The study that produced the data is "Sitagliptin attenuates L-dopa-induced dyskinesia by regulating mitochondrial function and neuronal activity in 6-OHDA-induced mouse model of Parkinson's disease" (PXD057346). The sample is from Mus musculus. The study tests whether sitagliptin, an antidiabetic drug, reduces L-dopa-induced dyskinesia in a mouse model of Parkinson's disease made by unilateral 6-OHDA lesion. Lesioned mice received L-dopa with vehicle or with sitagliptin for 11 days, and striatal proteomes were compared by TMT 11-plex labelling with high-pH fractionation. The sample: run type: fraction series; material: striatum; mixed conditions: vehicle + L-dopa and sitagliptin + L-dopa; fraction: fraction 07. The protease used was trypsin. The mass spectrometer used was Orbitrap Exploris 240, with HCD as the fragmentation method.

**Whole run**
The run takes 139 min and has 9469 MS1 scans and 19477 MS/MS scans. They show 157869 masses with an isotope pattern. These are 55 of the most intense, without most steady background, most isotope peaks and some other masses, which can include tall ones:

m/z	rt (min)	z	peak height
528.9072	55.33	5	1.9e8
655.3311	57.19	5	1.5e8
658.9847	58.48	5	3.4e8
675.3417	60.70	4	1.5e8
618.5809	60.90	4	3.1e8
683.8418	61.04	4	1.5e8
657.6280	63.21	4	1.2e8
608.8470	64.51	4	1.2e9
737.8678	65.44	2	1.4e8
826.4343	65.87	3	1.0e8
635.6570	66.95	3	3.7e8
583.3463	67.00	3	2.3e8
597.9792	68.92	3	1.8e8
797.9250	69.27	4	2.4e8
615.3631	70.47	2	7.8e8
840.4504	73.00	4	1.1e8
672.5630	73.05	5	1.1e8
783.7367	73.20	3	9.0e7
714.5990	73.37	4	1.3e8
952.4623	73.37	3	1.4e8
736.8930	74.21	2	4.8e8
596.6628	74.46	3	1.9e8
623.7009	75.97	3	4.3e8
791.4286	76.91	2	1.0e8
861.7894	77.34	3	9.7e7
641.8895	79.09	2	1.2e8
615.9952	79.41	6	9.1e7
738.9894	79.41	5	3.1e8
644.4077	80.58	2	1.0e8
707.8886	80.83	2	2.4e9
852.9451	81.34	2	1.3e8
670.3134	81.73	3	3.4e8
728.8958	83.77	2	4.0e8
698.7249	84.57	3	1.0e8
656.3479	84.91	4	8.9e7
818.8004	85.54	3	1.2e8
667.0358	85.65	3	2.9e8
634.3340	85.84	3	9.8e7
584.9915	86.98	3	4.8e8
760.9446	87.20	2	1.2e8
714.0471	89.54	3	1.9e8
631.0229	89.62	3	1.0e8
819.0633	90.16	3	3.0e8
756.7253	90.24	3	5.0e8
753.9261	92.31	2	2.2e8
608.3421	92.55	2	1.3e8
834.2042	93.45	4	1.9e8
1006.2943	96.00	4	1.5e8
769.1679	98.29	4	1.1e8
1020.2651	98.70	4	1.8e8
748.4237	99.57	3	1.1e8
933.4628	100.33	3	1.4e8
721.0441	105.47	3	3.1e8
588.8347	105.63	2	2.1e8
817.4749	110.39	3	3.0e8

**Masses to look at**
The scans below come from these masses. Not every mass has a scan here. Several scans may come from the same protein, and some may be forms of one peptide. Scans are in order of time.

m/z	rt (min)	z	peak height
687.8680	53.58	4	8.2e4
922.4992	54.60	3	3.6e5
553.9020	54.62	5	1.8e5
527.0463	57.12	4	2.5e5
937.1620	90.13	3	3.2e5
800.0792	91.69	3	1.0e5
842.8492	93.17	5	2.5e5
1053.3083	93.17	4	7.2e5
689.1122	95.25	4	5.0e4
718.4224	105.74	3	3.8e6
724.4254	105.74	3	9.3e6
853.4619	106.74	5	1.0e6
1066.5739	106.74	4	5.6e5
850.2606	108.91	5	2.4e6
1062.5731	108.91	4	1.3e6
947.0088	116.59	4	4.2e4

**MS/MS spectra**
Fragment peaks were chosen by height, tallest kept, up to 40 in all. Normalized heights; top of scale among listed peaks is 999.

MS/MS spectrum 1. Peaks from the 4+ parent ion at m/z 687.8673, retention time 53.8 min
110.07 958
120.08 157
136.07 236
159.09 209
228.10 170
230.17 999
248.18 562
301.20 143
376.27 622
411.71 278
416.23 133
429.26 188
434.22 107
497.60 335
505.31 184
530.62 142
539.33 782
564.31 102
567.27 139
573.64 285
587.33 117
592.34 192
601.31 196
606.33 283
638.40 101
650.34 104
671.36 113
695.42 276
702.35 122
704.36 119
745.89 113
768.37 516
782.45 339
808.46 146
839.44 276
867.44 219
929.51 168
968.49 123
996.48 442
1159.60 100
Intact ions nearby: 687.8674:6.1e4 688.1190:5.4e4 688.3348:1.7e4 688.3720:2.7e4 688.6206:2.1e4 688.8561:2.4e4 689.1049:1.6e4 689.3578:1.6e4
Fragment annotation: 376.27 is y1 +K[+229.1629]; 539.33 is y2 +Y; 638.40 is y3 +V; 695.42 is y4 +G; 782.45 is y5 +S; 929.51 is y6 +F; 1159.60 is y8 +ET; 808.46 is y10^2 +K[+229.1629]V; 301.20 is b1 +[+229.1629]-A; 429.26 is b2 +Q; 671.36 is b4 +QN; 768.37 is b5 +N[-17.0265]; 867.44 is b6 +V; 996.48 is b7 +E; 567.27 is b8^2 +H; 745.89 is b9^2 +K[+229.1629]; 497.60 is b9^3; 530.62 is b10^3 +V; 573.64 is b11^3 +E; 704.36 is b15^3; 839.44 is a6; 968.49 is a7; 110.07 is imm(H); 120.08 is imm(F); 136.07 is imm(Y); 230.17 is intact tag
Interpretation: [+229.1629]-AQQNN[-17.0265]VEHK[+229.1629]VETFSGVYK[+229.1629] [70%]

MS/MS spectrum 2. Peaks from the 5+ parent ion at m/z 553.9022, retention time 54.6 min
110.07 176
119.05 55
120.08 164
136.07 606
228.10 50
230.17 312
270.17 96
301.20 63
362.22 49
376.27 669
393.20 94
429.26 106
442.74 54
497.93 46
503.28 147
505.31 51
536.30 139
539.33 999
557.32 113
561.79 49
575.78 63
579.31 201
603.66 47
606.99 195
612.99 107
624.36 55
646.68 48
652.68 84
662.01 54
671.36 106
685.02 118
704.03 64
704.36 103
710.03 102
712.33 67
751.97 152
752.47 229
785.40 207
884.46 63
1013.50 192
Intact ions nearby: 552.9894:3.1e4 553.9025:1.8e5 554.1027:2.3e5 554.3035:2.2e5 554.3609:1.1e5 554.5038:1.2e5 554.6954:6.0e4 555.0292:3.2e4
Fragment annotation: 376.27 is y1 +K[+229.1629]; 539.33 is y2 +Y; 270.17 is y2^2; 301.20 is b1 +[+229.1629]-A; 429.26 is b2 +Q; 557.32 is b3 +Q; 671.36 is b4 +N; 785.40 is b5 +N; 884.46 is b6 +V; 1013.50 is b7 +E; 575.78 is b8^2 +H; 503.28 is b9^3 +K[+229.1629]; 536.30 is b10^3 +V; 579.31 is b11^3 +E; 612.99 is b12^3 +T; 662.01 is b13^3 +F; 710.03 is b15^3 +SG; 624.36 is internal-EHK[+229.1629]; 110.07 is imm(H); 120.08 is imm(F); 136.07 is imm(Y); 230.17 is intact tag
Interpretation: [+229.1629]-AQQNNVEHK[+229.1629]VETFSGVYK[+229.1629] [99%]

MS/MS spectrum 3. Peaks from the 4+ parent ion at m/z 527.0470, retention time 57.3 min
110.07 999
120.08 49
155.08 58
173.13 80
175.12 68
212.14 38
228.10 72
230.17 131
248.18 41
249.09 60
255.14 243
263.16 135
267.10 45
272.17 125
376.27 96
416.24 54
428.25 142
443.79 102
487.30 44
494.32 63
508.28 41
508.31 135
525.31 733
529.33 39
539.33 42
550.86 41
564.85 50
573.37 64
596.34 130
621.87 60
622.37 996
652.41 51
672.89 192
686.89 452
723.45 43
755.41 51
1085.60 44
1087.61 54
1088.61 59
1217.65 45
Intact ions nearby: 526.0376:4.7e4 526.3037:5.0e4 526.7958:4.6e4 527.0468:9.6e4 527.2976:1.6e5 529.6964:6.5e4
Fragment annotation: 175.12 is y1 +R; 272.17 is y2 +P; 428.25 is y4 +GV; 525.31 is y5 +P; 263.16 is y5^2; 596.34 is y6 +A; 416.24 is b1 +[+229.1629]-W; 529.33 is b2 +I; 443.79 is b3^2 +K[+229.1629]; 508.31 is b4^2 +E; 564.85 is b5^2 +I; 622.37 is b6^2 +D; 686.89 is b7^2 +E; 755.41 is b8^2 +H; 255.14 is y2-NH3; 508.28 is y5-NH3; 155.08 is internal-PG; 249.09 is internal-EH-H2O; 267.10 is internal-EH; 487.30 is internal-K[+229.1629]E; 110.07 is imm(H); 230.17 is intact tag
Interpretation: [+229.1629]-WIK[+229.1629]EIDEHAPGVPR [99%]

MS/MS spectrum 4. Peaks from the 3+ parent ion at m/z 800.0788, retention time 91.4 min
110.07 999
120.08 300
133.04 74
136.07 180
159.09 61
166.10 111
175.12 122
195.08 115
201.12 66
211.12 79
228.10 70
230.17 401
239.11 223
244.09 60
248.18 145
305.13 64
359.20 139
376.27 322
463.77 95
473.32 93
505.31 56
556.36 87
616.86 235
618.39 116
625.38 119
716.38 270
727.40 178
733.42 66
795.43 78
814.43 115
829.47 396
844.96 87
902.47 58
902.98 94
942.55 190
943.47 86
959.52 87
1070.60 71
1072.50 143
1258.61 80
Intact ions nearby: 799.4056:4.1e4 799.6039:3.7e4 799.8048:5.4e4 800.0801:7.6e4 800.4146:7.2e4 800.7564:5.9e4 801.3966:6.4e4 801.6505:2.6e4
Fragment annotation: 376.27 is y1 +K[+229.1629]; 505.31 is y2 +E; 618.39 is y3 +L; 733.42 is y4 +D; 616.86 is y8^2; 795.43 is y11^2 +IED; 844.96 is y12^2 +V; 902.47 is y13^2 +D; 239.11 is b2 +HT; 211.12 is a2; 110.07 is imm(H); 230.17 is intact tag; 902.98 is y13^2 iso1
Interpretation: HTQDIDVIEDVMLRDLEK[+229.1629] [99%]

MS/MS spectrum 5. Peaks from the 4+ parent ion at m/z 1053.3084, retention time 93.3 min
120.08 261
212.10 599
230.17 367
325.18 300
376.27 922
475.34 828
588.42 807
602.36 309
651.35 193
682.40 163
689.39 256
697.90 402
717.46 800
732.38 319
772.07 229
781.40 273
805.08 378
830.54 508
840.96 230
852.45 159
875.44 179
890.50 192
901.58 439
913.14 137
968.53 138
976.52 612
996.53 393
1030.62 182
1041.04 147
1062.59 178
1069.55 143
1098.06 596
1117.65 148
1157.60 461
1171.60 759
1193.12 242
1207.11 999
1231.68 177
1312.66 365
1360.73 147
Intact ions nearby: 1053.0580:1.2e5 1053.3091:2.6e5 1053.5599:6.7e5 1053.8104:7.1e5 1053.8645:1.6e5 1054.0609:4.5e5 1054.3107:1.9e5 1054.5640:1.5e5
Fragment annotation: 376.27 is y1 +K[+229.1629]; 475.34 is y2 +V; 588.42 is y3 +L; 717.46 is y4 +E; 830.54 is y5 +L; 901.58 is y6 +A; 1030.62 is y7 +E; 1117.65 is y8 +S; 1231.68 is y9 +N; 1360.73 is y10 +E; 697.90 is b6^2; 840.96 is b9^2 +ATN; 890.50 is b10^2 +V; 976.52 is b12^2 +GD; 651.35 is b12^3; 1041.04 is b13^2 +E; 1069.55 is b14^2 +G; 1098.06 is b15^2 +G; 732.38 is b15^3; 1171.60 is b16^2 +F; 781.40 is b16^3; 1207.11 is b17^2 +A; 805.08 is b17^3; 1312.66 is b19^2 +PN; 875.44 is b19^3; 913.14 is b20^3 +I; 689.39 is b6-NH3^2; 212.10 is internal-PN; 325.18 is internal-PNI; 120.08 is imm(F); 230.17 is intact tag
Interpretation: [+229.1629]-DK[+229.1629]YGK[+229.1629]DATNVGDEGGFAPNILENSEALELVK[+229.1629] [99%]

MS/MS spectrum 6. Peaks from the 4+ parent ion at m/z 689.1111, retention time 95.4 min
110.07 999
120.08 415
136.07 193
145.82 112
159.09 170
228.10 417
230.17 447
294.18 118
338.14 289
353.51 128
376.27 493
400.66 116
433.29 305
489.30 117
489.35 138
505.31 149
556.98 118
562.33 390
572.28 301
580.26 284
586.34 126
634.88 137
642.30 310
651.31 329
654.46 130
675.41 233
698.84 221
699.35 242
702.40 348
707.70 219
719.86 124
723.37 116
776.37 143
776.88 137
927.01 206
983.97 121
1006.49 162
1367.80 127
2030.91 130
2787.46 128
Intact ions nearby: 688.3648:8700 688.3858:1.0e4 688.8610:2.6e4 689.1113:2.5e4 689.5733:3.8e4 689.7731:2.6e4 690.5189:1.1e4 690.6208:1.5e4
Fragment annotation: 376.27 is y1 +K[+229.1629]; 433.29 is y2 +G; 562.33 is y3 +E; 675.41 is y4 +L; 723.37 is y16^3; 586.34 is b3 +[+229.1629]-LNE; 1006.49 is b6 +QYE; 572.28 is b7^2 +H; 651.31 is b9^2 +AS; 642.30 is b9-H2O^2; 698.84 is b10-H2O^2; 338.14 is internal-EHA; 110.07 is imm(H); 136.07 is imm(Y); 159.09 is imm(W); 230.17 is intact tag; 699.35 is b10-H2O^2 iso1
Interpretation: [+229.1629]-LNEQYEHASIHLWDLLEGK[+229.1629] [90%]

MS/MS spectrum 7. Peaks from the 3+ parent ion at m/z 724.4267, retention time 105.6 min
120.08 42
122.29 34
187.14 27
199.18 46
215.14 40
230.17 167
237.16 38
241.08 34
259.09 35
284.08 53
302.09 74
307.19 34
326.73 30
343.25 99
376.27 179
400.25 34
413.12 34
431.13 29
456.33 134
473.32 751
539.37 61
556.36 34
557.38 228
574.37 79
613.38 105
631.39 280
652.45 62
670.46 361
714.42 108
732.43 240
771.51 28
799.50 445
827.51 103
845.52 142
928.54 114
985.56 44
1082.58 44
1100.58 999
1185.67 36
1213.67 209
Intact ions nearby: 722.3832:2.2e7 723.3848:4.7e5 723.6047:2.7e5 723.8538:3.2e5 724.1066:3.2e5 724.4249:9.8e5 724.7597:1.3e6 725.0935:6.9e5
Fragment annotation: 376.27 is y1 +K[+229.1629]; 473.32 is y2 +P; 237.16 is y2^2; 574.37 is y3 +T; 631.39 is y4 +G; 732.43 is y5 +T; 845.52 is y6 +L; 343.25 is b1 +[+229.1629]-I; 456.33 is b2 +I; 557.38 is b3 +T; 670.46 is b4 +L; 799.50 is b5 +E; 928.54 is b6 +E; 985.56 is b7 +G; 1100.58 is b8 +D; 1213.67 is b9 +L; 556.36 is y3-H2O; 613.38 is y4-H2O; 307.19 is y4-H2O^2; 714.42 is y5-H2O; 827.51 is y6-H2O; 539.37 is b3-H2O; 652.45 is b4-H2O; 1082.58 is b8-H2O; 771.51 is a5; 1185.67 is a9; 187.14 is internal-IT-CO; 215.14 is internal-IT; 241.08 is internal-EE-H2O; 259.09 is internal-EE; 284.08 is internal-EGD-H2O; 302.09 is internal-EGD; 431.13 is internal-EEGD; 230.17 is intact tag
Interpretation: [+229.1629]-IITLEEGDLILTGTPK[+229.1629] [99%]

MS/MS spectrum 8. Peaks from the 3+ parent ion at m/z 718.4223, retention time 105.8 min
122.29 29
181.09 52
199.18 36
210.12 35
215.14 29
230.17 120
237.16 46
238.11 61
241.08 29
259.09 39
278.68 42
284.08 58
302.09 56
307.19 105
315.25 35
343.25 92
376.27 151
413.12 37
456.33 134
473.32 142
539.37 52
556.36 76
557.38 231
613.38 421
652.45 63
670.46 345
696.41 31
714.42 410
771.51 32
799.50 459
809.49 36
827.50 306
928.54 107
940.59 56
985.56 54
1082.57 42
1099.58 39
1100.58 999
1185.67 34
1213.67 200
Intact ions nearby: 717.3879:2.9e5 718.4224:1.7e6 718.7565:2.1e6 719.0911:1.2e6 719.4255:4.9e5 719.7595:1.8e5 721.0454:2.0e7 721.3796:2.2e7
Compared with scan 7, the neutral mass is about 18.01 Da lighter. Recurring here: scan 7's b5, b6, b7, b8, b9, y1, y2 and y2^2. Shifted by that mass: scan 7's y3 to 556.36, y4 to 613.38, y5 to 714.42, y6 to 827.50.
Fragment annotation: 376.27 is y1 +K[+229.1629]; 473.32 is y2 +P; 237.16 is y2^2; 556.36 is y3 +T[-18.0106]; 278.68 is y3^2; 613.38 is y4 +G; 307.19 is y4^2; 714.42 is y5 +T; 827.50 is y6 +L; 940.59 is y7 +I; 343.25 is b1 +[+229.1629]-I; 456.33 is b2 +I; 557.38 is b3 +T; 670.46 is b4 +L; 799.50 is b5 +E; 928.54 is b6 +E; 985.56 is b7 +G; 1100.58 is b8 +D; 1213.67 is b9 +L; 696.41 is y5-H2O; 809.49 is y6-H2O; 539.37 is b3-H2O; 652.45 is b4-H2O; 1082.57 is b8-H2O; 315.25 is a1; 771.51 is a5; 1185.67 is a9; 181.09 is internal-T[-18.0106]P; 215.14 is internal-IT; 238.11 is internal-GT[-18.0106]P; 241.08 is internal-EE-H2O; 259.09 is internal-EE; 284.08 is internal-EGD-H2O; 302.09 is internal-EGD; 230.17 is intact tag
Interpretation: [+229.1629]-IITLEEGDLILTGT[-18.0106]PK[+229.1629] [90%]

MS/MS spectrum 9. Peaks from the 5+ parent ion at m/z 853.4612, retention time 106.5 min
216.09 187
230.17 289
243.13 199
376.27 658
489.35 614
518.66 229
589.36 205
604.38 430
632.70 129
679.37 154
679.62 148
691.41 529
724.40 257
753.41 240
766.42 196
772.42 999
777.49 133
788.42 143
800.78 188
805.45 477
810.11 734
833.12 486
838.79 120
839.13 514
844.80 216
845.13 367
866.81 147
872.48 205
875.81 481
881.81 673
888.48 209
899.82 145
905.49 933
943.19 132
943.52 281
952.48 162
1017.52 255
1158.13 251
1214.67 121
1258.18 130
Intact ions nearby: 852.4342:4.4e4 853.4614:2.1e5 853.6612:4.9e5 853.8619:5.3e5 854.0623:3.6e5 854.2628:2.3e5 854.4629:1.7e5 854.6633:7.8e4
Fragment annotation: 376.27 is y1 +K[+229.1629]; 489.35 is y2 +L; 604.38 is y3 +D; 691.41 is y4 +S; 805.45 is y5 +N; 952.48 is y6 +M[+15.9949]; 777.49 is b8^2; 518.66 is b8^3; 589.36 is b10^3 +PD; 724.40 is b13^3 +EFE; 753.41 is b14^3 +S; 1158.13 is b15^2 +G; 772.42 is b15^3; 1214.67 is b16^2 +I; 810.11 is b16^3; 1258.18 is b17^2 +S; 839.13 is b17^3; 881.81 is b18^3 +Q; 905.49 is b19^3 +A; 943.19 is b20^3 +L; 788.42 is y5-NH3; 888.48 is y6-CH4SO; 1017.52 is y7-CH4SO; 216.09 is internal-SQ; 243.13 is internal-LE; 230.17 is intact tag; 943.52 is b20^3 iso1
Interpretation: [+229.1629]-IVK[+229.1629]PNGEK[+229.1629]PDEFESGISQALLELEM[+15.9949]NSDLK[+229.1629] [99%]

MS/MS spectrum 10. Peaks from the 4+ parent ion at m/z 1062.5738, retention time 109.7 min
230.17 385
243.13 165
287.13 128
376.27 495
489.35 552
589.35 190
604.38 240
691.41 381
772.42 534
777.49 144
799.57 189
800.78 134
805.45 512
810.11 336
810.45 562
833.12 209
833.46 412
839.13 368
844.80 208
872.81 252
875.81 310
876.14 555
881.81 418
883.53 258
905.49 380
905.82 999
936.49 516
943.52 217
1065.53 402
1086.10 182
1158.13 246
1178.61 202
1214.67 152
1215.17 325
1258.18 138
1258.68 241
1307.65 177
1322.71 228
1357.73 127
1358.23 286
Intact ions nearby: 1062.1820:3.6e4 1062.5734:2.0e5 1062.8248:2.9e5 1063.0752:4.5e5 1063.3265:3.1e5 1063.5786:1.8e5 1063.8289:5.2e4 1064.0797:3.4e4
Compared with scan 9, this peptide measures about 16.00 Da lighter. The peaks in common include scan 9's b17^3, b18^3, b19^3, y1, y2, y3, y4 and y5. Moved by the same mass: that scan's y6 to 936.49.
Fragment annotation: 376.27 is y1 +K[+229.1629]; 489.35 is y2 +L; 604.38 is y3 +D; 691.41 is y4 +S; 805.45 is y5 +N; 936.49 is y6 +M; 1065.53 is y7 +E; 1178.61 is y8 +L; 1307.65 is y9 +E; 799.57 is b3 +[+229.1629]-IVK[+229.1629]; 777.49 is b8^2; 883.53 is b10^2 +PD; 589.35 is b10^3; 1086.10 is b13^2 +EFE; 1158.13 is b15^2 +SG; 772.42 is b15^3; 1214.67 is b16^2 +I; 810.11 is b16^3; 1258.18 is b17^2 +S; 839.13 is b17^3; 881.81 is b18^3 +Q; 1357.73 is b19^2 +A; 905.49 is b19^3; 243.13 is internal-LE; 287.13 is internal-SQA; 230.17 is intact tag; 810.45 is b16^3 iso1; 905.82 is b19^3 iso1; 1215.17 is b16^2 iso1; 1258.68 is b17^2 iso1; 1358.23 is b19^2 iso1
Interpretation: [+229.1629]-IVK[+229.1629]PNGEK[+229.1629]PDEFESGISQALLELEMNSDLK[+229.1629] [99%]

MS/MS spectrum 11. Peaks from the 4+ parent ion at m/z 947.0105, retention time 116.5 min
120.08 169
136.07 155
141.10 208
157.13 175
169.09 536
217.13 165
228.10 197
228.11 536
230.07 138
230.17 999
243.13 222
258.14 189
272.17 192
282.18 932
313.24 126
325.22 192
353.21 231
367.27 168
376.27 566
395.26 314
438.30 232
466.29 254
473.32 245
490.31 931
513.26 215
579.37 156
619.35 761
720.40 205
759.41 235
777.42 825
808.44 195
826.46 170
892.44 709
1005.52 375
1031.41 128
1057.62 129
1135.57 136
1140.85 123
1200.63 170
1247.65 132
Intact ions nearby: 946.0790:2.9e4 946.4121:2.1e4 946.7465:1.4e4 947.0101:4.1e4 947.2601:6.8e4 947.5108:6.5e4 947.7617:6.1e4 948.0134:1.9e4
Fragment annotation: 376.27 is y1 +K[+229.1629]; 490.31 is y2 +N; 619.35 is y3 +E; 720.40 is y4 +T; 777.42 is y5 +G; 892.44 is y6 +D; 1005.52 is y7 +L; 1247.65 is y9 +LE; 282.18 is b3 +IAP; 353.21 is b4 +A; 466.29 is b5 +L; 579.37 is b6 +I; 759.41 is y5-H2O; 157.13 is a2; 325.22 is a4; 438.30 is a5; 141.10 is internal-AP-CO; 169.09 is internal-AP; 230.07 is internal-DN; 243.13 is internal-LE; 258.14 is internal-SGI; 395.26 is internal-PALI; 230.17 is intact tag
Interpretation: IAPALISSGISVVEQEK[+229.1629]LDNLMLELDGTENK[+229.1629] [90%]

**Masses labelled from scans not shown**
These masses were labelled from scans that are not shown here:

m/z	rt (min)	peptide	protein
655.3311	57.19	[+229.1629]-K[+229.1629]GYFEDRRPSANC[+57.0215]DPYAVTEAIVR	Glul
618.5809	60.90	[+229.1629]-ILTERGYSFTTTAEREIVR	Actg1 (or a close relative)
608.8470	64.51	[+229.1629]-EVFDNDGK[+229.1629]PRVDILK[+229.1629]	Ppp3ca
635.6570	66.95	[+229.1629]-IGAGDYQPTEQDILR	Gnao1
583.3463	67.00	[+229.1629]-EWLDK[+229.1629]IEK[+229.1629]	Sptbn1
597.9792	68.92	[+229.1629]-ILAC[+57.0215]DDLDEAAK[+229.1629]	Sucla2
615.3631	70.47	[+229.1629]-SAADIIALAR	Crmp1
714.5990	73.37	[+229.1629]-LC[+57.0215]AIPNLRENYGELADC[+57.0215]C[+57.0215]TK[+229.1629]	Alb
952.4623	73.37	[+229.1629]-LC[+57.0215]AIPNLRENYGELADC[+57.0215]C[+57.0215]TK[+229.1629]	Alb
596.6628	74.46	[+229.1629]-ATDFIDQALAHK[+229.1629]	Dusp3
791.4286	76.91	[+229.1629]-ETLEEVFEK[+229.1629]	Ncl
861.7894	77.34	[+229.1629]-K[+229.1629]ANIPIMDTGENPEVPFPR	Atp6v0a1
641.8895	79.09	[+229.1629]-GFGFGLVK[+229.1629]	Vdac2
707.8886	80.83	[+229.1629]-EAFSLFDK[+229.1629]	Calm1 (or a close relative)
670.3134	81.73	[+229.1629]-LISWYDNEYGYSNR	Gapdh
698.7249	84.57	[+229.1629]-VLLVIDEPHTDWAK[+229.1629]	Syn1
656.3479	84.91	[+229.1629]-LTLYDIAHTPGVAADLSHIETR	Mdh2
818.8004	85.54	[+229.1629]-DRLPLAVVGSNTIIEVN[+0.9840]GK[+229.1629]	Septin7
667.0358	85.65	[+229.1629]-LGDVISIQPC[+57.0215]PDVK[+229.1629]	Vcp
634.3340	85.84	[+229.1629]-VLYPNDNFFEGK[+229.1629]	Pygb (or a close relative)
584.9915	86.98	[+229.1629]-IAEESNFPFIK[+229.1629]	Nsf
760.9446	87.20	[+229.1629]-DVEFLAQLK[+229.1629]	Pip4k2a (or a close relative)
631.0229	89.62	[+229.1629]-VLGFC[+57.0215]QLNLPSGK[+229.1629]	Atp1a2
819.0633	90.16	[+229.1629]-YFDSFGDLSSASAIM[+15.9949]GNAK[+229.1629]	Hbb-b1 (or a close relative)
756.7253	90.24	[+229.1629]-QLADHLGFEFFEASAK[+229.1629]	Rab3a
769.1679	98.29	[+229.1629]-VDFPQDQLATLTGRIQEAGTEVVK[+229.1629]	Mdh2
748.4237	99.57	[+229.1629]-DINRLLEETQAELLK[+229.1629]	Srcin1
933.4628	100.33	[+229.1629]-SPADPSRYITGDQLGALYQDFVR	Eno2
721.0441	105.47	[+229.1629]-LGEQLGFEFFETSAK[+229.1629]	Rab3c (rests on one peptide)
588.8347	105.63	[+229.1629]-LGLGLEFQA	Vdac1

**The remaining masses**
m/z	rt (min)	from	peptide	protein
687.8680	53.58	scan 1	[+229.1629]-AQQNN[-17.0265]VEHK[+229.1629]VETFSGVYK[+229.1629] (uncertain)	Rps7, if the peptide is right
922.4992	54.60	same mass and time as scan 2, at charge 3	[+229.1629]-AQQNNVEHK[+229.1629]VETFSGVYK[+229.1629]	Rps7
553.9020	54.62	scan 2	[+229.1629]-AQQNNVEHK[+229.1629]VETFSGVYK[+229.1629]	Rps7
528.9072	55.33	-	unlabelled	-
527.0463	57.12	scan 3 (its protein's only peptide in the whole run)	[+229.1629]-WIK[+229.1629]EIDEHAPGVPR	Rab40c (rests on one peptide)
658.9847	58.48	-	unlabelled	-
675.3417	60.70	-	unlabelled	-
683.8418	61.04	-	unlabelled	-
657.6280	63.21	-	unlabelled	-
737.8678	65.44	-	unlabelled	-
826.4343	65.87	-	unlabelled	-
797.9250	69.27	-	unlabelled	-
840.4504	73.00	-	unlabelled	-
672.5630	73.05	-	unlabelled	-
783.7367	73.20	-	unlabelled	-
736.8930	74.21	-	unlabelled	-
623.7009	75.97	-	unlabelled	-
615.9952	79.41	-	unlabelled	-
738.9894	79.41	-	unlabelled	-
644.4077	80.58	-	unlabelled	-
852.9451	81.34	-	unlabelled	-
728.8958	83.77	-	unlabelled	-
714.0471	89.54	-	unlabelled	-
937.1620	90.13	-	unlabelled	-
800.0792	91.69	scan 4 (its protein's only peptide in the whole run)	HTQDIDVIEDVMLRDLEK[+229.1629]	Endod1 (rests on one peptide)
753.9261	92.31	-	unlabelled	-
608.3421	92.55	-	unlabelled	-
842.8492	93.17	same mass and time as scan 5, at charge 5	[+229.1629]-DK[+229.1629]YGK[+229.1629]DATNVGDEGGFAPNILENSEALELVK[+229.1629]	Eno2
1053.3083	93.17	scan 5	[+229.1629]-DK[+229.1629]YGK[+229.1629]DATNVGDEGGFAPNILENSEALELVK[+229.1629]	Eno2
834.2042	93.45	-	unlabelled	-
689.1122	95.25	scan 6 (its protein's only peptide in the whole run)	[+229.1629]-LNEQYEHASIHLWDLLEGK[+229.1629]	Caprin1 (rests on one peptide)
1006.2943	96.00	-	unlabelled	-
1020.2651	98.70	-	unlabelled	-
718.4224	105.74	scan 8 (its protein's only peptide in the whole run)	[+229.1629]-IITLEEGDLILTGT[-18.0106]PK[+229.1629]	Fahd1 (rests on one peptide)
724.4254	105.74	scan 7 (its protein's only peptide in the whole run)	[+229.1629]-IITLEEGDLILTGTPK[+229.1629]	Fahd1 (rests on one peptide)
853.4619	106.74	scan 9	[+229.1629]-IVK[+229.1629]PNGEK[+229.1629]PDEFESGISQALLELEM[+15.9949]NSDLK[+229.1629]	Rps7
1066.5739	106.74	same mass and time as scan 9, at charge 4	[+229.1629]-IVK[+229.1629]PNGEK[+229.1629]PDEFESGISQALLELEM[+15.9949]NSDLK[+229.1629]	Rps7
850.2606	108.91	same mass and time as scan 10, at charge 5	[+229.1629]-IVK[+229.1629]PNGEK[+229.1629]PDEFESGISQALLELEMNSDLK[+229.1629]	Rps7
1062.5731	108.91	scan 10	[+229.1629]-IVK[+229.1629]PNGEK[+229.1629]PDEFESGISQALLELEMNSDLK[+229.1629]	Rps7
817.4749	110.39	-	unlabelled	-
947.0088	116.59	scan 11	IAPALISSGISVVEQEK[+229.1629]LDNLMLELDGTENK[+229.1629]	Eno2

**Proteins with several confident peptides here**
- Scans 2, 9 and 10: 2 peptides of Small ribosomal subunit protein eS7 (Rps7, P62082). These scans cover residues 8-37 and 161-178 of its 194 residues. Scan 1 may belong here too.
- Scans 5 and 11: 2 peptides of Gamma-enolase (Eno2, P17183). These scans cover residues 73-103 and 198-228 of its 434 residues.